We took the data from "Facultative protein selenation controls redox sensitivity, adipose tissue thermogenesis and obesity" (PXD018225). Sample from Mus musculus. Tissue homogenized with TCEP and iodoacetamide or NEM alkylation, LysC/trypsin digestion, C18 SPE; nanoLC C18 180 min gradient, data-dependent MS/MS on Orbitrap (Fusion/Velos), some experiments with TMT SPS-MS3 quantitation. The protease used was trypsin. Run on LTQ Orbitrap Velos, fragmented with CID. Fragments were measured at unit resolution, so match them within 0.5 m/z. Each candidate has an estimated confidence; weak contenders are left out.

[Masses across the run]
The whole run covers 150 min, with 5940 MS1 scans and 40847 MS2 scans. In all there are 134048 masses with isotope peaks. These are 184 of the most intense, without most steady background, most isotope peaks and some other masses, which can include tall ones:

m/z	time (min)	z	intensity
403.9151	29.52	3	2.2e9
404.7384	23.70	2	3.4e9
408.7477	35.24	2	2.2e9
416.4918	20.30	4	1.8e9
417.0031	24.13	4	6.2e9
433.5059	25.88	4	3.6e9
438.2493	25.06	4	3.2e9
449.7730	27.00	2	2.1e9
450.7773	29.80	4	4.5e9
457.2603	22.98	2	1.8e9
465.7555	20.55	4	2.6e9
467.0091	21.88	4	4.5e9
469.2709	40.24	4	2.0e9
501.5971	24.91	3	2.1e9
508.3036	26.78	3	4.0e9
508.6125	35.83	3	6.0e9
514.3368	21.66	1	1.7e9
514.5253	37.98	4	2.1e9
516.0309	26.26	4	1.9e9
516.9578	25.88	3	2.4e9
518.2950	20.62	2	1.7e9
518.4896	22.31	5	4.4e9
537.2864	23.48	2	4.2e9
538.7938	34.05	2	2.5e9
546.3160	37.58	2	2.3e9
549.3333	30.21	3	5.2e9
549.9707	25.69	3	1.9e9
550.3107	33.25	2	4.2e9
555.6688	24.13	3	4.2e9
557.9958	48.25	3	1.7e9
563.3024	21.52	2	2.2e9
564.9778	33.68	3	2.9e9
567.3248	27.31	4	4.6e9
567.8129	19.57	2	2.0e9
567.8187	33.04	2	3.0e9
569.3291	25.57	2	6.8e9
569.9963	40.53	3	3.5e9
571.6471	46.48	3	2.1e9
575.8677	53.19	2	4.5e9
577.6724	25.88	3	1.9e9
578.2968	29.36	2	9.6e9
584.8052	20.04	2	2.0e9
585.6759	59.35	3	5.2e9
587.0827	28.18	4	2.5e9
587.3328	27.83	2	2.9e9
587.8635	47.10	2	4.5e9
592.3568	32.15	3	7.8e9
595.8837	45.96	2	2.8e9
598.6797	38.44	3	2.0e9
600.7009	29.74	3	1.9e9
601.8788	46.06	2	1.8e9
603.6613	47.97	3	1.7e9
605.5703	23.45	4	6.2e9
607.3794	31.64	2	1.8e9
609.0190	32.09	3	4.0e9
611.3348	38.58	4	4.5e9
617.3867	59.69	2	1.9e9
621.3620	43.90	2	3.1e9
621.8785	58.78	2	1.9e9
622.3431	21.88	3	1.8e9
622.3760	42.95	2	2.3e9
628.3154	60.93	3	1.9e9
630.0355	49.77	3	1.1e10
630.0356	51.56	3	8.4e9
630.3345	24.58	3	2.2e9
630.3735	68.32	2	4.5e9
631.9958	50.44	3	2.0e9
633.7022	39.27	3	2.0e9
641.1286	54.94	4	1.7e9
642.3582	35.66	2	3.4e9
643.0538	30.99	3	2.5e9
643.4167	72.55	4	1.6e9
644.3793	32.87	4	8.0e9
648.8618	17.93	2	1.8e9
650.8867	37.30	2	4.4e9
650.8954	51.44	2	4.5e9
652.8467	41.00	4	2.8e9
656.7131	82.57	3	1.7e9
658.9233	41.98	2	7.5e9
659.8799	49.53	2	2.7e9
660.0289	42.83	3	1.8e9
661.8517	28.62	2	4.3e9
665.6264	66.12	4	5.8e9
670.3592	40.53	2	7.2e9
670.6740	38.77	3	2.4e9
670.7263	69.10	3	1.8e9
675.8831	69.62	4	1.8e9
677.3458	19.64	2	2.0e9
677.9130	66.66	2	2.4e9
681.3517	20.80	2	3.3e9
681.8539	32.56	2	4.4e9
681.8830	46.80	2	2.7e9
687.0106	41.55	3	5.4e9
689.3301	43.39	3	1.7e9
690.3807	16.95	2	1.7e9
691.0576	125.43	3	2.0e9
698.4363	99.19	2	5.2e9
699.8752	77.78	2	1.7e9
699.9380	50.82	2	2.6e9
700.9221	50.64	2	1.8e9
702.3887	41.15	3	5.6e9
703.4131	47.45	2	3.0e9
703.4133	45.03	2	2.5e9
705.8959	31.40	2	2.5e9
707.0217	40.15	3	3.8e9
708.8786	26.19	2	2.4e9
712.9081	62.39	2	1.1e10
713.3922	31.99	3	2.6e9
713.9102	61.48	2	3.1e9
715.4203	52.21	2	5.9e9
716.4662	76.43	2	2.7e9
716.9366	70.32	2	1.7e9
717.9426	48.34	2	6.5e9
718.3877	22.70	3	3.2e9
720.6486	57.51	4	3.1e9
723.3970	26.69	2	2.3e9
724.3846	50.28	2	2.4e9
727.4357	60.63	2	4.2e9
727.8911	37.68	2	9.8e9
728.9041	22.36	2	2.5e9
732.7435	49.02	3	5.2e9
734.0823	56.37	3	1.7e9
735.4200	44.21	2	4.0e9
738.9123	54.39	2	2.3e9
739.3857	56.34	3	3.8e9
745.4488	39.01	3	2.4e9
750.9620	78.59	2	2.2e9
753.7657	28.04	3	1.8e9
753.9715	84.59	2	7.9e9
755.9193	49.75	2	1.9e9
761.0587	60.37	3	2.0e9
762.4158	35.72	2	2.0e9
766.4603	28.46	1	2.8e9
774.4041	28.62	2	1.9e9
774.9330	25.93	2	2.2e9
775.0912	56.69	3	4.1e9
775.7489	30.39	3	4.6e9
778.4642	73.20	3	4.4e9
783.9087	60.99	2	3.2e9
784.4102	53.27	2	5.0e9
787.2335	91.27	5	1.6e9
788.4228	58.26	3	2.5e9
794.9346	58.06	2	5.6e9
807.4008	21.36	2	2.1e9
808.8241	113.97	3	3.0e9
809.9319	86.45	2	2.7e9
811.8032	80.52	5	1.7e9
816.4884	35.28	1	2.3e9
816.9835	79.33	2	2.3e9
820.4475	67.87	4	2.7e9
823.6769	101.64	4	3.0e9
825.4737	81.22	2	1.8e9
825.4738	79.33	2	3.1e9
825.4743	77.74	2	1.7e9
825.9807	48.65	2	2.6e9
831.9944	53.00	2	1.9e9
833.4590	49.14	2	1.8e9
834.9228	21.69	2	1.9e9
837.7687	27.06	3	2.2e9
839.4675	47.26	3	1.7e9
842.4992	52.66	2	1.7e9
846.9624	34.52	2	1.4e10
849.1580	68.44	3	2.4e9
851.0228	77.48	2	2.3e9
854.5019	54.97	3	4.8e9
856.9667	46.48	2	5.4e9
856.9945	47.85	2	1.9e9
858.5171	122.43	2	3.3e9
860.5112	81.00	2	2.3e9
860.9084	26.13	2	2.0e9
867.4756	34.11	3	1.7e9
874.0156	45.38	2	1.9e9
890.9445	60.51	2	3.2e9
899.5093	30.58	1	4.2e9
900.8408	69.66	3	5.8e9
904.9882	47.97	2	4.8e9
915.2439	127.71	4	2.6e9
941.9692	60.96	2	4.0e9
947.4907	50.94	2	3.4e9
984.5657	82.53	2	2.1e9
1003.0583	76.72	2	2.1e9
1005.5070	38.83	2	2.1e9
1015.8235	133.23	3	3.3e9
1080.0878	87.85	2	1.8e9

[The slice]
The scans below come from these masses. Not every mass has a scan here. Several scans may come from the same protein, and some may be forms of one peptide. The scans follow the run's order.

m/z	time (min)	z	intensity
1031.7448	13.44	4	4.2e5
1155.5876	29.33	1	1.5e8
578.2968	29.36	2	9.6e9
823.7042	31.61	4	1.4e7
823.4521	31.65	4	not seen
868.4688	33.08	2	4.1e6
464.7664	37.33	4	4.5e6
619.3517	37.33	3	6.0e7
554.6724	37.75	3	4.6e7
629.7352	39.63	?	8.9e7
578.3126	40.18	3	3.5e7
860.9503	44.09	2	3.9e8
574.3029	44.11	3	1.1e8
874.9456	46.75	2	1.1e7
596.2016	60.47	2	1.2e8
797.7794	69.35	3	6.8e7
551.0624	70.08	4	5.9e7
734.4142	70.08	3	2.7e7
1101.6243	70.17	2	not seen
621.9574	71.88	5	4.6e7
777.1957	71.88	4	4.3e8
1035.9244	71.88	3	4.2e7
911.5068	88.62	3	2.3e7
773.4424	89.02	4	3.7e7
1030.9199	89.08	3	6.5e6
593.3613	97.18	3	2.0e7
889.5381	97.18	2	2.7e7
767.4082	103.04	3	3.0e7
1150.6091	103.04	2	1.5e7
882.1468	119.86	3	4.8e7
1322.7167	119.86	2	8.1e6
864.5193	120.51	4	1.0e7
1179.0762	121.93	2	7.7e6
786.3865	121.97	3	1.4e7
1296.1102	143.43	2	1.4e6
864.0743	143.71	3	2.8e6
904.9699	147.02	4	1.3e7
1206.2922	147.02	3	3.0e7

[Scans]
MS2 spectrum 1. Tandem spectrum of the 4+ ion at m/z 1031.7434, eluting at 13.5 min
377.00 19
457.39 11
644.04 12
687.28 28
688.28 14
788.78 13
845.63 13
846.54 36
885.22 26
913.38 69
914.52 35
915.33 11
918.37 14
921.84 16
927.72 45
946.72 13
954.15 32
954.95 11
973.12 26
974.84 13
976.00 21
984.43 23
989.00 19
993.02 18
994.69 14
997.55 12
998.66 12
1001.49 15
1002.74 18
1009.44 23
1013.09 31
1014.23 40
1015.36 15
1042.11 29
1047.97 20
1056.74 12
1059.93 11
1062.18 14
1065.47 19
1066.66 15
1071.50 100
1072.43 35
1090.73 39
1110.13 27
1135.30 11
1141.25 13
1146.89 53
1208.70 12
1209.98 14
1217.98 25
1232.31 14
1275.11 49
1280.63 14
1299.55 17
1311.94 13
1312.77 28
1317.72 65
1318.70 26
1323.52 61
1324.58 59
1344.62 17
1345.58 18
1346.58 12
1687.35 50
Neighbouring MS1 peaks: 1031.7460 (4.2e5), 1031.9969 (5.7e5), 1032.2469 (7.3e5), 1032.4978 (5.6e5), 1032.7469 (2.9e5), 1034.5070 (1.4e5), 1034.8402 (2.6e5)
Explained peaks:
| m/z | ion |
|---|---|
| 457.39 | y8++ |
| 687.28 | y6 |
| 688.28 | y6 M+1 |
| 913.38 | y8 |
| 927.72 | b20+++ |
| 954.15 | b14++ |
| 973.12 | y16++ |
| 984.43 | y9 |
| 997.55 | b15++ |
| 1071.50 | y10 |
| 1072.43 | y10 M+1 |
| 1090.73 | b17++ |
| 1146.89 | b27+++ |
| 1217.98 | y21++ |
| 1275.11 | y22++ |
| 1344.62 | y13 |
| 1345.58 | y13 M+1 |
| 1687.35 | y28++ |
Call: [+229.1629]-GPPRNYQQNYQN[+0.9840]SESGEK[+229.1629]NEGSESAPEGQAQQR
Estimated probability: 0.25
Not ruled out: [+229.1629]-GPPRNYQQN[+0.9840]YQNSESGEK[+229.1629]NEGSESAPEGQAQQR 0.20; [+229.1629]-GPPRN[+0.9840]YQQNYQNSESGEK[+229.1629]NEGSESAPEGQAQQR 0.15; [+229.1629]-GPPRNYQQNYQ[+0.9840]NSESGEK[+229.1629]NEGSESAPEGQAQQR 0.10
Protein: Y-box-binding protein 1 (Ybx1, P62960), if the peptide is right

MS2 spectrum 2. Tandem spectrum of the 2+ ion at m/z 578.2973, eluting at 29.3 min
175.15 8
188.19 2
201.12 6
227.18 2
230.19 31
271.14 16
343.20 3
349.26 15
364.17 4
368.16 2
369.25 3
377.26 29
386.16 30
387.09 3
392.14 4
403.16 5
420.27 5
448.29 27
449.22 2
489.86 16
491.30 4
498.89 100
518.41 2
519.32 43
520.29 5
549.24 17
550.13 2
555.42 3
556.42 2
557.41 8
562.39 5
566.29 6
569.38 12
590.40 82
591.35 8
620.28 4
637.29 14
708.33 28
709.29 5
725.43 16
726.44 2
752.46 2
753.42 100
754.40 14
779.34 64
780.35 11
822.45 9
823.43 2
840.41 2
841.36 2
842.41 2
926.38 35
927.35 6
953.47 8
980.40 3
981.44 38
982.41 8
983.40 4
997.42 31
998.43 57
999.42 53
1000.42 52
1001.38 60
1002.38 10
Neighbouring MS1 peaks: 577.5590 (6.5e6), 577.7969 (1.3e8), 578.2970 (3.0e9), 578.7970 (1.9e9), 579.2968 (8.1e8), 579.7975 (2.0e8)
Explained peaks:
| m/z | ion |
|---|---|
| 175.15 | y1 |
| 349.26 | a1 |
| 377.26 | b1 |
| 386.16 | y2-NH3 |
| 387.09 | y2-NH3 M+1 |
| 403.16 | y2 |
| 420.27 | a2 |
| 448.29 | b2 |
| 449.22 | b2 M+1 |
| 491.30 | a3 |
| 519.32 | b3 |
| 520.29 | b3 M+1 |
| 549.24 | y3-NH3 |
| 550.13 | y3-NH3 M+1 |
| 562.39 | a4 |
| 566.29 | y3 |
| 569.38 | p-H2O++ |
| 590.40 | b4 |
| 591.35 | b4 M+1 |
| 620.28 | y4-NH3 |
| 637.29 | y4 |
| 708.33 | y5 |
| 709.29 | y5 M+1 |
| 725.43 | a5 |
| 753.42 | b5 |
| 754.40 | b5 M+1 |
| 779.34 | y6 |
| 780.35 | y6 M+1 |
| 953.47 | a6 |
| 981.44 | b6 |
| 982.41 | b6 M+1 |
Call: [+229.1629]-FAAAYC[+125.0477]R
Estimated probability: 0.99
Protein: Pyruvate dehydrogenase E1 component subunit alpha, somatic form, mitochondrial (Pdha1, P35486)

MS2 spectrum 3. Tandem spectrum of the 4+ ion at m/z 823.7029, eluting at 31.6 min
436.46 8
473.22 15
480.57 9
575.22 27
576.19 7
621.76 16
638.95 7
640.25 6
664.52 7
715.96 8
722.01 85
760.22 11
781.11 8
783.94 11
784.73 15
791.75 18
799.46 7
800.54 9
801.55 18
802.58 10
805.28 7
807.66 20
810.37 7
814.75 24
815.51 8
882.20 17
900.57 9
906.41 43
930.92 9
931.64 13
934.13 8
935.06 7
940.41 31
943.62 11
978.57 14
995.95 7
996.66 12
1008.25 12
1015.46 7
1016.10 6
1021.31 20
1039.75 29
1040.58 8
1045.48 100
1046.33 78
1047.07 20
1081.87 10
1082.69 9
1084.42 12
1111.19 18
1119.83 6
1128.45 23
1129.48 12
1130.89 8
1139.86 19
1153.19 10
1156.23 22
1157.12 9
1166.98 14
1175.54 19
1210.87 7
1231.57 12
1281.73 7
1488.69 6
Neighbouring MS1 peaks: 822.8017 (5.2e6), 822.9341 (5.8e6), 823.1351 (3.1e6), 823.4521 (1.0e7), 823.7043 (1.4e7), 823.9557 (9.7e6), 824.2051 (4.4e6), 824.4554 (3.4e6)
Explained peaks:
| m/z | ion |
|---|---|
| 473.22 | y2 |
| 575.22 | b3 |
| 576.19 | b3 M+1 |
| 638.95 | y7++ |
| 664.52 | y11+++ |
| 722.01 | y13+++ |
| 760.22 | y14+++ |
| 783.94 | y15+++ |
| 807.66 | y16+++ |
| 882.20 | y9++ |
| 906.41 | y19+++ |
| 931.64 | y10++ |
| 940.41 | b20+++ |
| 943.62 | b14++ |
| 995.95 | y11++ |
| 1008.25 | b15++ |
| 1047.07 | y12++ |
| 1081.87 | y13++ |
| 1128.45 | b9 |
| 1129.48 | b9 M+1 |
| 1139.86 | y14++ |
| 1175.54 | y15++ |
| 1210.87 | y16++ |
| 1231.57 | b19++ |
Call: [+229.1629]-ESEPQAAADATEVK[+229.1629]ESTEEK[+229.1629]PK[+229.1629] with an M+1 precursor
Estimated probability: 0.75
Not ruled out: [+229.1629]-ESEPQ[+0.9840]AAADATEVK[+229.1629]ESTEEK[+229.1629]PK[+229.1629] 0.10
Protein: Brain acid soluble protein 1 (Basp1, Q91XV3)

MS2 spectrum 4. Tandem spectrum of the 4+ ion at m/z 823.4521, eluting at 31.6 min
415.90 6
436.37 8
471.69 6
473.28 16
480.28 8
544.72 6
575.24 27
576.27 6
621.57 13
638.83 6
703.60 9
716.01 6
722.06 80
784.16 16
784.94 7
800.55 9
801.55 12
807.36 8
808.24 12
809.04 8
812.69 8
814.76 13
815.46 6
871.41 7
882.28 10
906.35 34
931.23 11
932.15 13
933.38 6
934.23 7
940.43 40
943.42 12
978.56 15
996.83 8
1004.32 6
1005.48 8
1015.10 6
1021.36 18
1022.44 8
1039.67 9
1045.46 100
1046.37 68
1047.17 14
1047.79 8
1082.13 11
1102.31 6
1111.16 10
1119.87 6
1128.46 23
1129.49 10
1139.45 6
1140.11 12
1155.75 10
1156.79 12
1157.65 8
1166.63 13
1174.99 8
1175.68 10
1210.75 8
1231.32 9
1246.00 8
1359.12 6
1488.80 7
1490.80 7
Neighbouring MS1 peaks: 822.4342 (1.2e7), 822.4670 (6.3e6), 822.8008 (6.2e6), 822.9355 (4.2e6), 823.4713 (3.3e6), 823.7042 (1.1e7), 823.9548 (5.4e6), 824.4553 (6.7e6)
Explained peaks:
| m/z | ion |
|---|---|
| 415.90 | y3++ |
| 473.28 | y2 |
| 480.28 | y4++ |
| 544.72 | y5++ |
| 575.24 | b3 |
| 576.27 | b3 M+1 |
| 638.83 | y7++ |
| 703.60 | y8++ |
| 722.06 | y13+++ |
| 800.55 | b5 |
| 871.41 | b6 |
| 882.28 | y9++ |
| 906.35 | y19+++ |
| 940.43 | b20+++ |
| 943.42 | b14++ |
| 1082.13 | y13++ |
| 1102.31 | b17++ |
| 1128.46 | b9 |
| 1129.49 | b9 M+1 |
| 1140.11 | y14++ |
| 1174.99 | y15++ |
| 1210.75 | y16++ |
| 1231.32 | b19++ |
| 1246.00 | y17++ |
Call: [+229.1629]-ESEPQAAADATEVK[+229.1629]ESTEEK[+229.1629]PK[+229.1629]
Estimated probability: 0.99
Protein: Brain acid soluble protein 1 (Basp1, Q91XV3)

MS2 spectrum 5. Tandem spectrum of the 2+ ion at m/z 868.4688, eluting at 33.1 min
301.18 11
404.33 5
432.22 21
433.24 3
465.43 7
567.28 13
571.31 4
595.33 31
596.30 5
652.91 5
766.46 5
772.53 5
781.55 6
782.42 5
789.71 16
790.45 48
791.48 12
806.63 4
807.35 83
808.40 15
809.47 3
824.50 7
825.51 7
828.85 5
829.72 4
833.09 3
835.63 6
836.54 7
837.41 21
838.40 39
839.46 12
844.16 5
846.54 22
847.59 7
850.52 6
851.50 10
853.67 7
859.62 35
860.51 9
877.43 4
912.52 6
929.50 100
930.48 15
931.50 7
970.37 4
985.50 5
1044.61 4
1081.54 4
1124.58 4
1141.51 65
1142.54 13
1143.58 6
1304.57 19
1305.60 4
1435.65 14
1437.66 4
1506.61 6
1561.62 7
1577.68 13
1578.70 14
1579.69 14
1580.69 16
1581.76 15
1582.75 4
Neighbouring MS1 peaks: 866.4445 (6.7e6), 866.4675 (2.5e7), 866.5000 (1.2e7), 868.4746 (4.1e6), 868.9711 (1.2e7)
Explained peaks:
| m/z | ion |
|---|---|
| 301.18 | b1 |
| 404.33 | a2 |
| 432.22 | b2 |
| 433.24 | b2 M+1 |
| 465.43 | y5++ |
| 567.28 | a3 |
| 571.31 | y7++ |
| 595.33 | b3 |
| 596.30 | b3 M+1 |
| 652.91 | y8++ |
| 766.46 | y4 |
| 807.35 | b5 |
| 808.40 | b5 M+1 |
| 859.62 | p-H2O++ |
| 912.52 | y5-NH3 |
| 929.50 | y5 |
| 930.48 | y5 M+1 |
| 970.37 | b6 |
| 1044.61 | y6 |
| 1124.58 | y7-NH3 |
| 1141.51 | y7 |
| 1142.54 | y7 M+1 |
| 1304.57 | y8 |
| 1305.60 | y8 M+1 |
| 1435.65 | y9 |
Call: [+229.1629]-AMYPDYFSK[+229.1629]R
Estimated probability: 0.99
Protein: NADH dehydrogenase [ubiquinone] 1 beta subcomplex subunit 9 (Ndufb9, Q9CQJ8)

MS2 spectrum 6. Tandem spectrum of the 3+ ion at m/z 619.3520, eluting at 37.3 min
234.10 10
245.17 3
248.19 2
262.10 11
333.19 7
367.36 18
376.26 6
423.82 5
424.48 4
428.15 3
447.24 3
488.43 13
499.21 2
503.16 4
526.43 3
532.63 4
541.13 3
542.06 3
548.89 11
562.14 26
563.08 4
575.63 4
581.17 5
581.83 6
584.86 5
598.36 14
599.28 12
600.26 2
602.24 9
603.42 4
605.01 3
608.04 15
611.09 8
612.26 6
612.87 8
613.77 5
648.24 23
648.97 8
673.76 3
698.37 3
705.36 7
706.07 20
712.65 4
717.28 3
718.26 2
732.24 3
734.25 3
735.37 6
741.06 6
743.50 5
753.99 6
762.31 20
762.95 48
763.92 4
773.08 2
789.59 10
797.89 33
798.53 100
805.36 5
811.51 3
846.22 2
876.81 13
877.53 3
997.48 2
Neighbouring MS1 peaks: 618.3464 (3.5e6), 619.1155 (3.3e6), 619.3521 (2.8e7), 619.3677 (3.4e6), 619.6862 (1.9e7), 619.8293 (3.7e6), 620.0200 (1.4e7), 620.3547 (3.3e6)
Explained peaks:
| m/z | ion |
|---|---|
| 234.10 | a2 |
| 262.10 | b2 |
| 333.19 | b3 |
| 367.36 | y2++ or b7++ |
| 376.26 | y1 |
| 447.24 | b4 |
| 488.43 | y4++ |
| 612.87 | y6++ |
| 648.24 | y7++ |
| 734.25 | b7 |
| 741.06 | b11++ |
| 762.31 | y9++ |
| 797.89 | y10++ |
Call: NFANDATFEIK[+229.1629]K[+229.1629]
Estimated probability: 0.99
Protein: Pyruvate dehydrogenase E1 component subunit alpha, somatic form, mitochondrial (Pdha1, P35486)

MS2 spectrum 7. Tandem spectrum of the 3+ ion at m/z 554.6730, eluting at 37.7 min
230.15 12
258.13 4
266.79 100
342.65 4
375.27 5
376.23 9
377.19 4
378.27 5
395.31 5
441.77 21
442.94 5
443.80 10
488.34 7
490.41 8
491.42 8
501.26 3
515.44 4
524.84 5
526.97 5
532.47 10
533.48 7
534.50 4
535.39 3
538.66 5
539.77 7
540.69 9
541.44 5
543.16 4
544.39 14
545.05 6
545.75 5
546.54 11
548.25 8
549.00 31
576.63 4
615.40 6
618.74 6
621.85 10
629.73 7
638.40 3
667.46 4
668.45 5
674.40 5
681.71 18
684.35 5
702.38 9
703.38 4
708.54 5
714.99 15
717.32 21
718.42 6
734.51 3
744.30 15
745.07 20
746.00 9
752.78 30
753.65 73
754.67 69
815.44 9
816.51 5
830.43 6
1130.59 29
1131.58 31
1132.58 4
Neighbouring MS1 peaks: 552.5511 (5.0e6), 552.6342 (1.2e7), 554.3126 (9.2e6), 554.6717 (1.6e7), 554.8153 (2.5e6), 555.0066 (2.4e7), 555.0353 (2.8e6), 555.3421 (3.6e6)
Explained peaks:
| m/z | ion |
|---|---|
| 266.79 | y2++ |
| 501.26 | b3 |
| 532.47 | y2 |
| 549.00 | p-H2O+++ |
| 615.40 | b4 |
| 681.71 | y10++ |
| 684.35 | b5-H2O |
| 702.38 | b5 |
| 703.38 | b5 M+1 |
| 717.32 | y4-NH3 |
| 718.42 | y4-NH3 M+1 |
| 734.51 | y4 |
| 744.30 | b10++ |
| 815.44 | b6 |
| 816.51 | b6 M+1 |
| 1130.59 | b9 |
Call: [+229.1629]-ASINSLLSDK[+229.1629]R
Estimated probability: 0.99
Protein: Copper-transporting ATPase 1 (Atp7a, Q64430)

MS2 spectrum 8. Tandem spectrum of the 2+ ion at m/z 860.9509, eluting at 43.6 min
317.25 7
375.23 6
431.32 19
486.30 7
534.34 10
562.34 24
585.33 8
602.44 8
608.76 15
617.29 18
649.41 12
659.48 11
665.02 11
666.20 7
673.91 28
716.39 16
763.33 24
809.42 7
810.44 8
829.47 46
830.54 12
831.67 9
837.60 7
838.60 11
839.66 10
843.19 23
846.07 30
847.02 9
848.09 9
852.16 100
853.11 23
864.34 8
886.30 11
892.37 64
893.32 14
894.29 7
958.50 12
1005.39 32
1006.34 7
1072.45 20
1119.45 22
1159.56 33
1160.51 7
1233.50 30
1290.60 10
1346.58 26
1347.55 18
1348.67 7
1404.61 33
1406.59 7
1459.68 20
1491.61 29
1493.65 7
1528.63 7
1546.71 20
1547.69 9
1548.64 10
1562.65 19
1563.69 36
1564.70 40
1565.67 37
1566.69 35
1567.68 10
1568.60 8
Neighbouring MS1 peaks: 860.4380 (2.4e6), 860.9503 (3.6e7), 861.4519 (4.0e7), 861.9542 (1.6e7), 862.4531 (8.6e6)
Explained peaks:
| m/z | ion |
|---|---|
| 317.25 | b1 |
| 375.23 | y3 |
| 431.32 | b3 |
| 562.34 | b4 |
| 585.33 | y5-NH3 |
| 602.44 | y5 |
| 649.41 | b5 |
| 716.39 | y6 |
| 763.33 | b6 |
| 829.47 | y7 |
| 830.54 | y7 M+1 |
| 852.16 | p-H2O++ |
| 864.34 | a7 |
| 892.37 | b7 |
| 893.32 | b7 M+1 |
| 958.50 | y8 |
| 1005.39 | b8 |
| 1006.34 | b8 M+1 |
| 1072.45 | y9 |
| 1119.45 | b9 |
| 1159.56 | y10 |
| 1160.51 | y10 M+1 |
| 1233.50 | b10 |
| 1290.60 | y11 |
| 1346.58 | b11 |
| 1404.61 | y13 |
| 1459.68 | b12 |
| 1528.63 | b13-H2O |
| 1546.71 | b13 |
| 1547.69 | b13 M+1 |
Call: [+229.1629]-SGGMSNELNNIISR
Estimated probability: 0.99
Protein: ATP-citrate synthase (Acly, Q91V92)

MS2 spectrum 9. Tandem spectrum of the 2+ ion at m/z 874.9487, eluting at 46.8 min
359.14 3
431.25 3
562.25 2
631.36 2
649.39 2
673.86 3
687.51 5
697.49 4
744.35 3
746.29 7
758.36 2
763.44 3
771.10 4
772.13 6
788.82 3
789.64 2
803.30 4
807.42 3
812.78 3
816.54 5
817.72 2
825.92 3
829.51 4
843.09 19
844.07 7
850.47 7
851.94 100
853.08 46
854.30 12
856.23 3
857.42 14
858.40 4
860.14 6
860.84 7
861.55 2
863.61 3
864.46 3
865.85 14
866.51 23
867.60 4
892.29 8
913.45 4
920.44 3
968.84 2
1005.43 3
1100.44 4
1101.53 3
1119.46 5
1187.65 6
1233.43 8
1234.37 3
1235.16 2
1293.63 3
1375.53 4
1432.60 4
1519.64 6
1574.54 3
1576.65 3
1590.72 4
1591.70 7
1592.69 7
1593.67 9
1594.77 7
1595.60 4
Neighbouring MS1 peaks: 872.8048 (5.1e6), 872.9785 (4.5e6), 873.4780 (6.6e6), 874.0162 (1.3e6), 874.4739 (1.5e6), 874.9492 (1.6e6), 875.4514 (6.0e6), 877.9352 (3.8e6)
Relative to scan 8, the neutral mass is about 28.00 Da heavier. Recurring here: scan 8's b3, b4, b5, b6, b7, b8, b9 and b10. Shifted by that mass: scan 8's y6 to 744.35, y7 to 857.42, y9 to 1100.44, y10 to 1187.65, y13 to 1432.60.
Explained peaks:
| m/z | ion |
|---|---|
| 431.25 | b3 |
| 562.25 | b4 |
| 631.36 | b5-H2O |
| 649.39 | b5 |
| 744.35 | y6 |
| 746.29 | b6-NH3 |
| 763.44 | b6 |
| 857.42 | y7 |
| 858.40 | y7 M+1 |
| 865.85 | p-H2O++ |
| 892.29 | b7 |
| 1005.43 | b8 |
| 1100.44 | y9 |
| 1119.46 | b9 |
| 1187.65 | y10 |
| 1233.43 | b10 |
| 1234.37 | b10 M+1 |
| 1375.53 | y12 |
| 1432.60 | y13 |
Call: [+229.1629]-SGGMSNELNNIIS[+27.9949]R
Estimated probability: 0.85
Protein: ATP-citrate synthase (Acly, Q91V92)

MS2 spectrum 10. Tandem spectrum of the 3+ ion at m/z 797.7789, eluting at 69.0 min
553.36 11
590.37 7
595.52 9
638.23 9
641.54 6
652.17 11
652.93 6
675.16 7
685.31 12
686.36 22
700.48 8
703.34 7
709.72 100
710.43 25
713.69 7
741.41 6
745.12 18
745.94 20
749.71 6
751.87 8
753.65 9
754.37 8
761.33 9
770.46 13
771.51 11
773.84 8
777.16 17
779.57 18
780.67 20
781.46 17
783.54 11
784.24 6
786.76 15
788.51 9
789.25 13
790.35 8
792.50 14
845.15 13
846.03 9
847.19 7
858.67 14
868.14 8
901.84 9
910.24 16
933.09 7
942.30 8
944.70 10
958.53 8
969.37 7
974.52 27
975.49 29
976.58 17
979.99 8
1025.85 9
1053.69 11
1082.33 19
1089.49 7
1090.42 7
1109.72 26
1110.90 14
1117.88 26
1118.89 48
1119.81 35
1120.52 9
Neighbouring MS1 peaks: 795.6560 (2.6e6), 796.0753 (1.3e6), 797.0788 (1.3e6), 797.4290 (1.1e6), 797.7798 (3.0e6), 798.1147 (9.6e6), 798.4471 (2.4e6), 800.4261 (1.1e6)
Explained peaks:
| m/z | ion |
|---|---|
| 590.37 | y5 |
| 595.52 | b7++ |
| 652.17 | b8++ |
| 685.31 | b5-H2O |
| 703.34 | b5 |
| 709.72 | b9++ |
| 745.12 | b10++ |
| 780.67 | y12++ |
| 845.15 | y13++ |
| 901.84 | b13++ |
| 974.52 | y9 |
| 1089.49 | y10 |
Call: [+229.1629]-GSAEEEK[+229.1629]IDAILSSSQIR
Estimated probability: 0.98
Protein: Spermatogenesis-defective protein 39 homolog (Vipas39, Q8BGQ1)

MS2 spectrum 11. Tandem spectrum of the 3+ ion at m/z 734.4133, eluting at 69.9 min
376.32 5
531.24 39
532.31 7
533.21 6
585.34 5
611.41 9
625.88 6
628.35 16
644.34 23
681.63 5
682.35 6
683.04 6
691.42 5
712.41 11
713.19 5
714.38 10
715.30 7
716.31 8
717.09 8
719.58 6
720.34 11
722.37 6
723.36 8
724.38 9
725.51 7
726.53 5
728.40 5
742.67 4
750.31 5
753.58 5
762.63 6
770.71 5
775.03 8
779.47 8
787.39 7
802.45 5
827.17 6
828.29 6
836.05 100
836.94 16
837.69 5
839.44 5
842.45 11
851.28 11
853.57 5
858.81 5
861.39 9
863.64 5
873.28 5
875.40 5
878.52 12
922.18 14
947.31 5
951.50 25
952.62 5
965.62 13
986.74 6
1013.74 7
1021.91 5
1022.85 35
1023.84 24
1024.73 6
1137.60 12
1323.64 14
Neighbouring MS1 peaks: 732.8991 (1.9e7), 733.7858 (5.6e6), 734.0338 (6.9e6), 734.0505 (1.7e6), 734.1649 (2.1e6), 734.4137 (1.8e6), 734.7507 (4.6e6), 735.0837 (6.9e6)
Explained peaks:
| m/z | ion |
|---|---|
| 531.24 | b3 |
| 532.31 | b3 M+1 |
| 611.41 | y5-NH3 |
| 625.88 | y9++ |
| 628.35 | y5 |
| 644.34 | b4 |
| 682.35 | y10++ |
| 723.36 | b5-H2O or y6-H2O |
| 724.38 | y6-NH3 or b5-NH3 |
| 779.47 | y12++ |
| 787.39 | b11++ |
| 836.05 | y13++ |
| 861.39 | y7-NH3 |
| 878.52 | y7 |
| 922.18 | y15++ |
| 951.50 | b7 |
| 952.62 | b7 M+1 |
| 965.62 | b14++ |
| 1137.60 | b8 |
| 1323.64 | b9 |
Call: [+229.1629]-EGDLPPLWWHIVTRPR
Estimated probability: 0.99
Protein: NADH dehydrogenase [ubiquinone] 1 beta subcomplex subunit 9 (Ndufb9, Q9CQJ8)

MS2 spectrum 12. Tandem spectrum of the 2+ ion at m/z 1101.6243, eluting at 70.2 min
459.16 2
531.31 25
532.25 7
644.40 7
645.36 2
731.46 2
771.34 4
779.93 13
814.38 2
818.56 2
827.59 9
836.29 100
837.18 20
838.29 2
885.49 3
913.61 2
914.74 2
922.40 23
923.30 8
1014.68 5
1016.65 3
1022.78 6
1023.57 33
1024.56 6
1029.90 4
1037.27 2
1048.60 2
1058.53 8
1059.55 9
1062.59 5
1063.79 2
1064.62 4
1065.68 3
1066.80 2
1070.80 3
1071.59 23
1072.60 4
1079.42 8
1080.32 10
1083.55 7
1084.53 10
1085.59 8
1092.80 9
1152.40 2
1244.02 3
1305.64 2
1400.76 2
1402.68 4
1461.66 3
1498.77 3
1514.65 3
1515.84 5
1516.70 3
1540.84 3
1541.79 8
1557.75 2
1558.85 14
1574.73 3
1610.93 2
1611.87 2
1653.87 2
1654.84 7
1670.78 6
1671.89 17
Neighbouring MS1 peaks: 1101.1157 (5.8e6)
Explained peaks:
| m/z | ion |
|---|---|
| 531.31 | b3 |
| 532.25 | b3 M+1 |
| 644.40 | b4 |
| 645.36 | b4 M+1 |
| 779.93 | y12++ |
| 836.29 | y13++ |
| 922.40 | y15++ |
| 1064.62 | y8 |
| 1065.68 | y8 M+1 |
| 1305.64 | b9-H2O |
| 1540.84 | y12-NH3 |
| 1654.84 | b12-H2O |
Call: [+229.1629]-EGDLPPLWWHIVTRPR with an M+1 precursor
Estimated probability: 0.35
Protein: NADH dehydrogenase [ubiquinone] 1 beta subcomplex subunit 9 (Ndufb9, Q9CQJ8), if the peptide is right

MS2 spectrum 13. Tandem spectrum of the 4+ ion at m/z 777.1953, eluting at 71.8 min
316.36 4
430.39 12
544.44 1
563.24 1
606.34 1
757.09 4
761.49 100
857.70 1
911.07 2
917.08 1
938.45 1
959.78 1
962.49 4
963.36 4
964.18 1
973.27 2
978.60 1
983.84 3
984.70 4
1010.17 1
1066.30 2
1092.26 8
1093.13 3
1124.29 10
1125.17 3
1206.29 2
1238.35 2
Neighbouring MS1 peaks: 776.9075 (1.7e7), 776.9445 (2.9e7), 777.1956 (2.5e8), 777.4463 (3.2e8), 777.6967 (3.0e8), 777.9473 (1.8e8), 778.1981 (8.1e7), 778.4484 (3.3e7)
Explained peaks:
| m/z | ion |
|---|---|
| 316.36 | y3++ |
| 430.39 | y5++ |
| 1124.29 | b16++ |
Call: [+229.1629]-M[+15.9949]VNSNLASVEELK[+229.1629]EIDVEVRK[+229.1629]
Estimated probability: 0.90
Protein: Pyruvate dehydrogenase E1 component subunit alpha, somatic form, mitochondrial (Pdha1, P35486)

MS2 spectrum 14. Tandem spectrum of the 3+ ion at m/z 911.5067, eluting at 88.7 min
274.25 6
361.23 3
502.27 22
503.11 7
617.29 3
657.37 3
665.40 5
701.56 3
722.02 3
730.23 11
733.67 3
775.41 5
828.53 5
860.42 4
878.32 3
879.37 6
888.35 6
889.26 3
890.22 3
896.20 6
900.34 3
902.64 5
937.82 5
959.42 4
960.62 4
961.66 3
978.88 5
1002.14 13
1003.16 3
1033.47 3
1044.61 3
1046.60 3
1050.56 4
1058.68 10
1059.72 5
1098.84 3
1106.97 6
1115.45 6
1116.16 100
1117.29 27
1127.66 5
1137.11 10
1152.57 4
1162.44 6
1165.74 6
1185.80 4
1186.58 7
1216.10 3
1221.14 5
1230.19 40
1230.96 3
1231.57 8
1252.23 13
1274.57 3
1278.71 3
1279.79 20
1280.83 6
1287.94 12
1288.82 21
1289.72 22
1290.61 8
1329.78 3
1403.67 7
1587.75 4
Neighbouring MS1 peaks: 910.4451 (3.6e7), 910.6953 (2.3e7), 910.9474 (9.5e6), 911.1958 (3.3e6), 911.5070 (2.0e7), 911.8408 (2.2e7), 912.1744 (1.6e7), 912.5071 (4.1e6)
Explained peaks:
| m/z | ion |
|---|---|
| 274.25 | y2 |
| 361.23 | b1 |
| 502.27 | y4 |
| 503.11 | y4 M+1 |
| 617.29 | y5 |
| 665.40 | y9++ |
| 730.23 | y6 or y10++ |
| 775.41 | b5 |
| 888.35 | b6 |
| 889.26 | b6 M+1 |
| 959.42 | b7 |
| 1002.14 | b14++ |
| 1046.60 | b8 |
| 1058.68 | b15++ |
| 1116.16 | b16++ |
| 1127.66 | b9-H2O |
| 1137.11 | y18++ |
| 1165.74 | b17++ |
| 1186.58 | y19++ |
| 1230.19 | b18++ |
| 1274.57 | b10 |
| 1279.79 | b19++ |
| 1329.78 | y9 |
| 1403.67 | b11 |
| 1587.75 | y11 |
Call: [+229.1629]-MVNSNLASVEELK[+229.1629]EIDVEVR
Estimated probability: 0.99
Protein: Pyruvate dehydrogenase E1 component subunit alpha, somatic form, mitochondrial (Pdha1, P35486)

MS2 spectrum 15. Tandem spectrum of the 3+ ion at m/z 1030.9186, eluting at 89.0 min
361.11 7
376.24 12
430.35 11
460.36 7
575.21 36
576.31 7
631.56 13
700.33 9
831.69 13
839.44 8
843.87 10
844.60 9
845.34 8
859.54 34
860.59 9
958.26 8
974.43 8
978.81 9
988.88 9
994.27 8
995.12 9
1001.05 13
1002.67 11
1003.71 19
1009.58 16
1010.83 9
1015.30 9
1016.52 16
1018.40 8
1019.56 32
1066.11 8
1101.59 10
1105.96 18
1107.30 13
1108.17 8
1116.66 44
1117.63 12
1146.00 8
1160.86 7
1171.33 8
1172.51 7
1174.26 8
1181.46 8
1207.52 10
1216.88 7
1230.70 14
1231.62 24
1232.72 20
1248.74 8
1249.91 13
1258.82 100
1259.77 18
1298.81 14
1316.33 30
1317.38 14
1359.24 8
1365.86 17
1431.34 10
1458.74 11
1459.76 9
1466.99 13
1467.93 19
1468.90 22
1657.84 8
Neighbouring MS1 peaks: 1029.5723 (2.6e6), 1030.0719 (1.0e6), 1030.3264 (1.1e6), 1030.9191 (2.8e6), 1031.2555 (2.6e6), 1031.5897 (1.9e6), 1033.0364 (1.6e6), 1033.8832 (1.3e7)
Relative to scan 14, the neutral mass is about 358.24 Da heavier. Recurring here: scan 14's b1 and b16++. Moved by the same mass, divided by the ion's charge: scan 14's y18++ to 1316.33 (y19++ here), y19++ to 1365.86 (y20++ here).
Explained peaks:
| m/z | ion |
|---|---|
| 361.11 | b1 |
| 376.24 | y1 |
| 430.35 | y5++ |
| 460.36 | b2 |
| 575.21 | b3 |
| 576.31 | b3 M+1 |
| 631.56 | y3 |
| 839.44 | y18+++ |
| 843.87 | y10++ |
| 859.54 | y5 |
| 860.59 | y5 M+1 |
| 974.43 | y6 |
| 1002.67 | b14++ |
| 1019.56 | a8 |
| 1066.11 | y14++ |
| 1101.59 | y15++ |
| 1116.66 | b16++ |
| 1216.88 | y8 |
| 1230.70 | b18++ |
| 1249.91 | y18-H2O++ |
| 1258.82 | y18++ |
| 1316.33 | y19++ |
| 1365.86 | y20++ |
Call: [+229.1629]-MVN[+0.9840]SNLASVEELK[+229.1629]EIDVEVRK[+229.1629]
Estimated probability: 0.95
Protein: Pyruvate dehydrogenase E1 component subunit alpha, somatic form, mitochondrial (Pdha1, P35486)

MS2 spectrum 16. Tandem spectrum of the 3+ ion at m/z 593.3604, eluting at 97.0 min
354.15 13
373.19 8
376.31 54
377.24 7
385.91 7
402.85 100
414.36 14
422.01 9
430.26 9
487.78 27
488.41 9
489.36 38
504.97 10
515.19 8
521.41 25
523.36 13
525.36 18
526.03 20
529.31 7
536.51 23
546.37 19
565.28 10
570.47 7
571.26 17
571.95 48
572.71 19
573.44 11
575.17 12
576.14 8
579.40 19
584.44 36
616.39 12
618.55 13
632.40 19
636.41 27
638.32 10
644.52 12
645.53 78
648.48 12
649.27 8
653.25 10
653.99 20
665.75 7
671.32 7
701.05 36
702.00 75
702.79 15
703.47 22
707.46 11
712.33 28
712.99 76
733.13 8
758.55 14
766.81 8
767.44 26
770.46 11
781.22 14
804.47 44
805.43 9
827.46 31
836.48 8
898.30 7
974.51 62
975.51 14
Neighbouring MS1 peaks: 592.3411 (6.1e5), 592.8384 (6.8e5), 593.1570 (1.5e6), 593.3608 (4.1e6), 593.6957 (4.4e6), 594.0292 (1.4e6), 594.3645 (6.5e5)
Explained peaks:
| m/z | ion |
|---|---|
| 376.31 | y1 |
| 377.24 | y1 M+1 |
| 385.91 | b5++ |
| 402.85 | y5++ |
| 414.36 | b6++ |
| 487.78 | b7++ |
| 489.36 | y2 |
| 504.97 | y7++ |
| 536.51 | b8++ |
| 571.95 | b9++ |
| 636.41 | y3 |
| 645.53 | b10++ |
| 671.32 | b4 |
| 702.00 | b11++ |
| 707.46 | y4 |
| 770.46 | b5 |
| 804.47 | y5 |
| 805.43 | y5 M+1 |
| 827.46 | b6 |
| 974.51 | b7 |
| 975.51 | b7 M+1 |
Call: [+229.1629]-QIEAVGFPAFIK[+229.1629]
Estimated probability: 0.99
Protein: Copper-transporting ATPase 1 (Atp7a, Q64430)

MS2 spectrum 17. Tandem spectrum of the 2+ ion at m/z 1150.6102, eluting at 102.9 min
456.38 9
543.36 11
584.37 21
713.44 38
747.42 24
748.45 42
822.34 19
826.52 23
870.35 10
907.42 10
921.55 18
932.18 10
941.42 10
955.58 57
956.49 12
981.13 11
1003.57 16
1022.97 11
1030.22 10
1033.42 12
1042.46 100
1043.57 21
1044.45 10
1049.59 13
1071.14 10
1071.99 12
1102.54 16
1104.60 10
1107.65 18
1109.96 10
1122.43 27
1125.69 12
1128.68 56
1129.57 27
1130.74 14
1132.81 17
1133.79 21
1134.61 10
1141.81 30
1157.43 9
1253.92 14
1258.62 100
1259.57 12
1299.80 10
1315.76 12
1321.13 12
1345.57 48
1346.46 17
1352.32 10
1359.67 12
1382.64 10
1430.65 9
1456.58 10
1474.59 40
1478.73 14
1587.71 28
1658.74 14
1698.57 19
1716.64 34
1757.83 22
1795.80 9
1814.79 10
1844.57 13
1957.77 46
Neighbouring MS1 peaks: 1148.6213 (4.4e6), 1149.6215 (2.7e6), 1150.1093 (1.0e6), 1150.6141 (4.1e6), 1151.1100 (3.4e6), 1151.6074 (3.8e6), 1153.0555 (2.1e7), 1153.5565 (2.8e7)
Explained peaks:
| m/z | ion |
|---|---|
| 456.38 | b2 |
| 543.36 | y5 |
| 584.37 | b3 |
| 713.44 | b4 |
| 826.52 | b5 |
| 870.35 | y7 |
| 941.42 | y8 |
| 955.58 | b6 |
| 956.49 | b6 M+1 |
| 1042.46 | y9 |
| 1043.57 | y9 M+1 |
| 1125.69 | b8-H2O |
| 1141.81 | p-H2O++ |
| 1157.43 | y10 |
| 1258.62 | y11 or b9 |
| 1345.57 | y12 |
| 1346.46 | y12 M+1 |
| 1359.67 | b10 |
| 1430.65 | b11 |
| 1456.58 | y13-H2O |
| 1474.59 | y13 |
| 1587.71 | y14 |
| 1658.74 | b12 |
| 1716.64 | y15 |
| 1757.83 | b13 |
| 1814.79 | b14 |
| 1957.77 | y17 |
Call: [+229.1629]-ILQEIESTDTAC[+125.0477]VGPTLR
Estimated probability: 0.99
Protein: Exocyst complex component 6 (Exoc6, Q8R313)

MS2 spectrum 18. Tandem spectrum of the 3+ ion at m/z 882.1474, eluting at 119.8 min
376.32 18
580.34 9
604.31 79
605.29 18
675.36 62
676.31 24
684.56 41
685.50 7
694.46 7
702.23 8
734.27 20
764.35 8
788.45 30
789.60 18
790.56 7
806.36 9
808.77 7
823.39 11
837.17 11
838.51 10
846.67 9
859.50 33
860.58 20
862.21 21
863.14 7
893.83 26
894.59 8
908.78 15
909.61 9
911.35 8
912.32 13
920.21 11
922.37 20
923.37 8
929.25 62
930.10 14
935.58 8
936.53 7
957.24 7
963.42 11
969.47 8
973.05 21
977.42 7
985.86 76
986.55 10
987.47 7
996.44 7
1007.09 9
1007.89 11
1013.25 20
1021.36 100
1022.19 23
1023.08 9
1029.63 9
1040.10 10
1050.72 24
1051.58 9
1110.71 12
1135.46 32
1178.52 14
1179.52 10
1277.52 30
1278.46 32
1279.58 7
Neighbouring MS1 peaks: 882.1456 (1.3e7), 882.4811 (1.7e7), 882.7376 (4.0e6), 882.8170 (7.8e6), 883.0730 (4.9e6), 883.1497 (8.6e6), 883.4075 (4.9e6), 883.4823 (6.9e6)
Explained peaks:
| m/z | ion |
|---|---|
| 376.32 | y1 |
| 604.31 | y2 |
| 605.29 | y2 M+1 |
| 675.36 | y3 |
| 676.31 | y3 M+1 |
| 684.56 | y11++ |
| 734.27 | y12++ |
| 788.45 | y4 |
| 789.60 | y4 M+1 |
| 806.36 | b8-NH3 |
| 823.39 | b8 |
| 837.17 | b18++ |
| 859.50 | y5 |
| 860.58 | y5 M+1 |
| 862.21 | y15++ |
| 920.21 | b20-H2O++ |
| 922.37 | b9 |
| 923.37 | b9 M+1 |
| 929.25 | b20++ |
| 985.86 | b21++ |
| 996.44 | y18++ |
| 1021.36 | b22++ |
| 1029.63 | y7 |
| 1110.71 | y21++ |
| 1135.46 | b23++ |
| 1178.52 | b12 |
| 1179.52 | b12 M+1 |
| 1277.52 | b13 |
Call: NFYGGNGIVGAQVPLGAGIALAC[+125.0477]K[+229.1629]
Estimated probability: 0.99
Protein: Pyruvate dehydrogenase E1 component subunit alpha, somatic form, mitochondrial (Pdha1, P35486)

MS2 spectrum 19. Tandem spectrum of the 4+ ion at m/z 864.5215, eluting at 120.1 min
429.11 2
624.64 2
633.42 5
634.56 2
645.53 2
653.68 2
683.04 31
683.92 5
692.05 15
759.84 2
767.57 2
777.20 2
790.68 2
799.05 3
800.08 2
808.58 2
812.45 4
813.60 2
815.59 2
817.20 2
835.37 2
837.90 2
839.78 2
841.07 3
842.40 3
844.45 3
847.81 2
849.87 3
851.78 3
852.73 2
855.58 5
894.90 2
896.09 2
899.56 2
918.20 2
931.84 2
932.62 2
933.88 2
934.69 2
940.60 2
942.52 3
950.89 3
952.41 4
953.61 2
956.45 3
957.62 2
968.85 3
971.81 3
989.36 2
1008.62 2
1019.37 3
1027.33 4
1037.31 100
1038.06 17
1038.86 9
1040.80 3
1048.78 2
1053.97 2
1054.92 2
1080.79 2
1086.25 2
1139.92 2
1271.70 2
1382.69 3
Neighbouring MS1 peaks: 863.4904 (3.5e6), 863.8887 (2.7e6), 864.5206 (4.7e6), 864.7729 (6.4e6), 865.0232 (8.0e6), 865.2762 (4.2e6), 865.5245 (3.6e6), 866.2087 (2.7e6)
Explained peaks:
| m/z | ion |
|---|---|
| 683.04 | b11-H2O++ |
| 692.05 | y16+++ or b11++ |
| 812.45 | b5 |
| 813.60 | b5 M+1 |
| 899.56 | b6 |
| 956.45 | b7 |
| 957.62 | b7 M+1 |
| 1037.31 | y16++ |
| 1382.69 | b11 |
Call: [+229.1629]-NLLEISGPETVPLPNVPSVALPSK[+229.1629]PAK[+229.1629]
Estimated probability: 0.90
Protein: Charged multivesicular body protein 4b (Chmp4b, Q9D8B3)

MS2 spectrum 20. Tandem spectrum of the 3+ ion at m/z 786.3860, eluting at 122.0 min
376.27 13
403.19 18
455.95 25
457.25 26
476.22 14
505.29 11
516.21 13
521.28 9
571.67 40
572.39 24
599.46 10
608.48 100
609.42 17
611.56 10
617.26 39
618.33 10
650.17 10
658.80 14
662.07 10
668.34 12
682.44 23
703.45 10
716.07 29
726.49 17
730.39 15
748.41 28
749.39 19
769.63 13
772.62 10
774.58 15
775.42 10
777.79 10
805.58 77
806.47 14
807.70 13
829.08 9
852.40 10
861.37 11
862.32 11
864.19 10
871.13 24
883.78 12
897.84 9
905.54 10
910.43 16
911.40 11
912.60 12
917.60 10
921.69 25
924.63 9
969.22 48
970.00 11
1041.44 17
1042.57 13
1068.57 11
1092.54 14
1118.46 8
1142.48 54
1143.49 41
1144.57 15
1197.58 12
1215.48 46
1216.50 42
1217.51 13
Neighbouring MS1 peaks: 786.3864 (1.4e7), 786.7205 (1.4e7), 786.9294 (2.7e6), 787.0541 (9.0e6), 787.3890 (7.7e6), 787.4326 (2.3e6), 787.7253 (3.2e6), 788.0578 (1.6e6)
Explained peaks:
| m/z | ion |
|---|---|
| 403.19 | y2 |
| 457.25 | b2 |
| 516.21 | y3 |
| 608.48 | y9++ |
| 617.26 | y4 |
| 618.33 | y4 M+1 |
| 658.80 | y10++ |
| 682.44 | b4 |
| 748.41 | y5 |
| 805.58 | b11++ |
| 861.37 | y6 |
| 871.13 | b12++ |
| 910.43 | b5 |
| 911.40 | b5 M+1 |
| 921.69 | b13++ |
| 969.22 | b14-H2O++ |
| 1041.44 | b6 |
| 1042.57 | b6 M+1 |
| 1118.46 | y8 |
| 1142.48 | b7 |
| 1143.49 | b7 M+1 |
| 1215.48 | y9 |
| 1216.50 | y9 M+1 |
Call: [+229.1629]-NIPQC[+125.0477]MTPEQLMTLC[+125.0477]R
Estimated probability: 0.99
Protein: HEAT repeat-containing protein 3 (Heatr3, Q8BQM4)

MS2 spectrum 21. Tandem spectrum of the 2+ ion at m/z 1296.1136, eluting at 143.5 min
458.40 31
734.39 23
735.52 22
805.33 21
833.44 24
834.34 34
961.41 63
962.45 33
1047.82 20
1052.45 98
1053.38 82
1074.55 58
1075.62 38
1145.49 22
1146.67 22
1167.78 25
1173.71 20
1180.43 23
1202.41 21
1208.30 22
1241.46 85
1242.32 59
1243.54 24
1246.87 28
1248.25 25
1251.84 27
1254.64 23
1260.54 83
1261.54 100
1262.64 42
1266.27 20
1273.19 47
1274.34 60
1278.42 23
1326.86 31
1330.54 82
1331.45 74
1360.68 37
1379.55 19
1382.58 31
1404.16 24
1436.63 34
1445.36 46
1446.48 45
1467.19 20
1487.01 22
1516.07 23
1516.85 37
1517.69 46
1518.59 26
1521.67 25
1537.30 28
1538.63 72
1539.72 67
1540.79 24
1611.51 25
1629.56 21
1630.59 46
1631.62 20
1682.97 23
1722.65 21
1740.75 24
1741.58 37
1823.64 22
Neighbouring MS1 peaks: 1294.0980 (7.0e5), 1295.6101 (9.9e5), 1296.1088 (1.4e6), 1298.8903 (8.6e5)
Explained peaks:
| m/z | ion |
|---|---|
| 458.40 | b2 |
| 734.39 | b4 |
| 805.33 | a5 |
| 833.44 | b5 |
| 961.41 | b6 |
| 962.45 | b6 M+1 |
| 1052.45 | y9 |
| 1053.38 | y9 M+1 |
| 1074.55 | b7 |
| 1075.62 | b7 M+1 |
| 1145.49 | b8 |
| 1260.54 | b9 |
| 1330.54 | y11 |
| 1331.45 | y11 M+1 |
| 1445.36 | y12 |
| 1446.48 | y12 M+1 |
| 1521.67 | b11-NH3 |
| 1538.63 | b11 |
| 1539.72 | b11 M+1 |
| 1611.51 | y14-H2O |
| 1629.56 | y14 |
Call: [+229.1629]-IDEFVQLADYDWTMAESDGR with an M+1 precursor
Estimated probability: 0.90
Protein: Exocyst complex component 6 (Exoc6, Q8R313)

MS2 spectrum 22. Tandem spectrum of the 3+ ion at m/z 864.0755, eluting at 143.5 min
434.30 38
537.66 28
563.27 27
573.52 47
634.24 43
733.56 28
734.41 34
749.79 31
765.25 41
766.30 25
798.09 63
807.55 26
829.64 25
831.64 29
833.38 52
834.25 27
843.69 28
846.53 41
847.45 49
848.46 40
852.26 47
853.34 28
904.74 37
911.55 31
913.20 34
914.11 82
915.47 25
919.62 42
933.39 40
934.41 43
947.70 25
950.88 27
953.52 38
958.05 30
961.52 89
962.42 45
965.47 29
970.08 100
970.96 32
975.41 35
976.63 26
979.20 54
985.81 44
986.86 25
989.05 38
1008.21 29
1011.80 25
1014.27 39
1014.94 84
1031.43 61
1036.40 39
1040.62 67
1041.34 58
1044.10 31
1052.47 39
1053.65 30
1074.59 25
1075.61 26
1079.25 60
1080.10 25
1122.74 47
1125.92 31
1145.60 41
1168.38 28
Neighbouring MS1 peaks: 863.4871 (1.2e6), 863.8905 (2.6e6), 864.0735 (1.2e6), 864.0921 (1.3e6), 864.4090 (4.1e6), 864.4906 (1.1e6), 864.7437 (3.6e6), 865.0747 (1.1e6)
Explained peaks:
| m/z | ion |
|---|---|
| 434.30 | y4 |
| 563.27 | y5 |
| 634.24 | y6 |
| 734.41 | b4 |
| 765.25 | y7 |
| 766.30 | y7 M+1 |
| 833.38 | b5 |
| 834.25 | b5 M+1 |
| 961.52 | b6 |
| 962.42 | b6 M+1 |
| 979.20 | b14++ |
| 1014.94 | b15++ |
| 1052.47 | y9 |
| 1053.65 | y9 M+1 |
| 1074.59 | b7 |
| 1079.25 | b16++ |
| 1122.74 | b17++ |
| 1145.60 | b8 |
Call: [+229.1629]-IDEFVQLADYDWTMAESDGR
Estimated probability: 0.99
Protein: Exocyst complex component 6 (Exoc6, Q8R313)

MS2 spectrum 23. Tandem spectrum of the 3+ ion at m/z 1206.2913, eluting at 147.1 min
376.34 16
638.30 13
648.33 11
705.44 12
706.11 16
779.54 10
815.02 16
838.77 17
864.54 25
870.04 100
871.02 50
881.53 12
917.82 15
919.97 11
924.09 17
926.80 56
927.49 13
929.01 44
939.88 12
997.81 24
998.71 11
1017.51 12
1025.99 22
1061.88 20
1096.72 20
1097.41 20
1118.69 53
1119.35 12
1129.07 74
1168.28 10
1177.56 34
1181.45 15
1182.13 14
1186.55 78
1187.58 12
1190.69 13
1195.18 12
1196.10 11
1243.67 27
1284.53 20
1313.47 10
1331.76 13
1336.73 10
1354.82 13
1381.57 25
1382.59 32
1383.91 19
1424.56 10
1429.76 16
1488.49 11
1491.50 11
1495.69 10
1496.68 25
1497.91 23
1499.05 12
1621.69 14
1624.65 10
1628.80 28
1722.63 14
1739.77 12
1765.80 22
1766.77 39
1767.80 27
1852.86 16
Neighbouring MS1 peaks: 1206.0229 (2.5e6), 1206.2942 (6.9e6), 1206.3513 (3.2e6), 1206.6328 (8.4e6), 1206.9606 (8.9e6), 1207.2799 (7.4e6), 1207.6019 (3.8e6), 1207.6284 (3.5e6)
Explained peaks:
| m/z | ion |
|---|---|
| 648.33 | b9++ |
| 705.44 | b10++ |
| 870.04 | b13++ |
| 926.80 | b14++ |
| 927.49 | b6-H2O |
| 929.01 | y24+++ |
| 939.88 | y16++ |
| 1025.99 | b16++ |
| 1118.69 | b18++ |
| 1177.56 | b8-H2O |
| 1284.53 | y10 |
| 1336.73 | y23++ |
| 1381.57 | y11 |
| 1496.68 | y12 or b11 |
| 1628.80 | y28-H2O++ |
| 1765.80 | y15 |
Call: [+229.1629]-LMQDDLHIVDSLELPTADPQYLTELAQYR
Estimated probability: 0.90
Protein: Large ribosomal subunit protein uL4m (Mrpl4, Q9DCU6)

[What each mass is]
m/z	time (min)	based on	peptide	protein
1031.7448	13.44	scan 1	[+229.1629]-GPPRNYQQNYQN[+0.9840]SESGEK[+229.1629]NEGSESAPEGQAQQR (only a guess)	Ybx1, if the peptide is right
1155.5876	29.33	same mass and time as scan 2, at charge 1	[+229.1629]-FAAAYC[+125.0477]R	Pdha1
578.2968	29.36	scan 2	[+229.1629]-FAAAYC[+125.0477]R	Pdha1
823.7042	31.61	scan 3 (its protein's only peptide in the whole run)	[+229.1629]-ESEPQAAADATEVK[+229.1629]ESTEEK[+229.1629]PK[+229.1629] with an M+1 precursor (uncertain)	Basp1 (rests on one peptide)
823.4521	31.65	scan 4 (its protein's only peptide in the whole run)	[+229.1629]-ESEPQAAADATEVK[+229.1629]ESTEEK[+229.1629]PK[+229.1629]	Basp1 (rests on one peptide)
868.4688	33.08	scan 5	[+229.1629]-AMYPDYFSK[+229.1629]R	Ndufb9
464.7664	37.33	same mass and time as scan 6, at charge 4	NFANDATFEIK[+229.1629]K[+229.1629]	Pdha1
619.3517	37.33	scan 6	NFANDATFEIK[+229.1629]K[+229.1629]	Pdha1
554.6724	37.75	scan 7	[+229.1629]-ASINSLLSDK[+229.1629]R	Atp7a
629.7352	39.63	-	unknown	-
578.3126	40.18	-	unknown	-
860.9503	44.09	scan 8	[+229.1629]-SGGMSNELNNIISR	Acly
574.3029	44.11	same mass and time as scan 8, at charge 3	[+229.1629]-SGGMSNELNNIISR	Acly
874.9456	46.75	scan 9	[+229.1629]-SGGMSNELNNIIS[+27.9949]R	Acly
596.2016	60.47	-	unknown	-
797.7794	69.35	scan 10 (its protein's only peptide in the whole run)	[+229.1629]-GSAEEEK[+229.1629]IDAILSSSQIR	Vipas39 (rests on one peptide)
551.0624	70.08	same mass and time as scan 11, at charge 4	[+229.1629]-EGDLPPLWWHIVTRPR	Ndufb9
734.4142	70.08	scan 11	[+229.1629]-EGDLPPLWWHIVTRPR	Ndufb9
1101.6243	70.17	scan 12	[+229.1629]-EGDLPPLWWHIVTRPR with an M+1 precursor (only a guess)	Ndufb9, if the peptide is right
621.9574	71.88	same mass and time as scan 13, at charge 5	[+229.1629]-M[+15.9949]VNSNLASVEELK[+229.1629]EIDVEVRK[+229.1629]	Pdha1
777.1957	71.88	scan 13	[+229.1629]-M[+15.9949]VNSNLASVEELK[+229.1629]EIDVEVRK[+229.1629]	Pdha1
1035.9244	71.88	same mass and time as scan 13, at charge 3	[+229.1629]-M[+15.9949]VNSNLASVEELK[+229.1629]EIDVEVRK[+229.1629]	Pdha1
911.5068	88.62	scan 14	[+229.1629]-MVNSNLASVEELK[+229.1629]EIDVEVR	Pdha1
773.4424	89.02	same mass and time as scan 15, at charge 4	[+229.1629]-MVN[+0.9840]SNLASVEELK[+229.1629]EIDVEVRK[+229.1629]	Pdha1
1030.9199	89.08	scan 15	[+229.1629]-MVN[+0.9840]SNLASVEELK[+229.1629]EIDVEVRK[+229.1629]	Pdha1
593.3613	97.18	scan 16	[+229.1629]-QIEAVGFPAFIK[+229.1629]	Atp7a
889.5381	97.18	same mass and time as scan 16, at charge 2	[+229.1629]-QIEAVGFPAFIK[+229.1629]	Atp7a
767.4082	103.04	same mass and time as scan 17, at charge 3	[+229.1629]-ILQEIESTDTAC[+125.0477]VGPTLR	Exoc6
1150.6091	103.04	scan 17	[+229.1629]-ILQEIESTDTAC[+125.0477]VGPTLR	Exoc6
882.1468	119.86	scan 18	NFYGGNGIVGAQVPLGAGIALAC[+125.0477]K[+229.1629]	Pdha1
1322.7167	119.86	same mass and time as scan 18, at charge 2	NFYGGNGIVGAQVPLGAGIALAC[+125.0477]K[+229.1629]	Pdha1
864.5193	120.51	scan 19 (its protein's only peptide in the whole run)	[+229.1629]-NLLEISGPETVPLPNVPSVALPSK[+229.1629]PAK[+229.1629]	Chmp4b (rests on one peptide)
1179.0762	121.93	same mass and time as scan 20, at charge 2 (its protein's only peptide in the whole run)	[+229.1629]-NIPQC[+125.0477]MTPEQLMTLC[+125.0477]R	Heatr3 (rests on one peptide)
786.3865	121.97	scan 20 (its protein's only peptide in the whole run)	[+229.1629]-NIPQC[+125.0477]MTPEQLMTLC[+125.0477]R	Heatr3 (rests on one peptide)
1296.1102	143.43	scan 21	[+229.1629]-IDEFVQLADYDWTMAESDGR with an M+1 precursor	Exoc6
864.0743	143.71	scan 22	[+229.1629]-IDEFVQLADYDWTMAESDGR	Exoc6
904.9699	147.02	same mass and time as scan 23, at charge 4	[+229.1629]-LMQDDLHIVDSLELPTADPQYLTELAQYR	Mrpl4
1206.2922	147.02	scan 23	[+229.1629]-LMQDDLHIVDSLELPTADPQYLTELAQYR	Mrpl4

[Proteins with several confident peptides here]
- Scans 2, 6, 13, 14, 15 and 18: 5 peptides of Pyruvate dehydrogenase E1 component subunit alpha, somatic form, mitochondrial (Pdha1, P35486). These scans cover residues 29-40, 159-182, 268-274 and 324-344 of its 390 residues.
- Scans 5 and 11: 2 peptides of NADH dehydrogenase [ubiquinone] 1 beta subcomplex subunit 9 (Ndufb9, Q9CQJ8). These scans cover residues 113-122 and 160-175 of its 179 residues. Scan 12 may belong here too.
- Scans 7 and 16: 2 peptides of Copper-transporting ATPase 1 (Atp7a, Q64430). These scans cover residues 228-239 and 1453-1463 of its 1491 residues.
- Scans 17, 21 and 22: 2 peptides of Exocyst complex component 6 (Exoc6, Q8R313). These scans cover residues 17-34 and 607-626 of its 802 residues.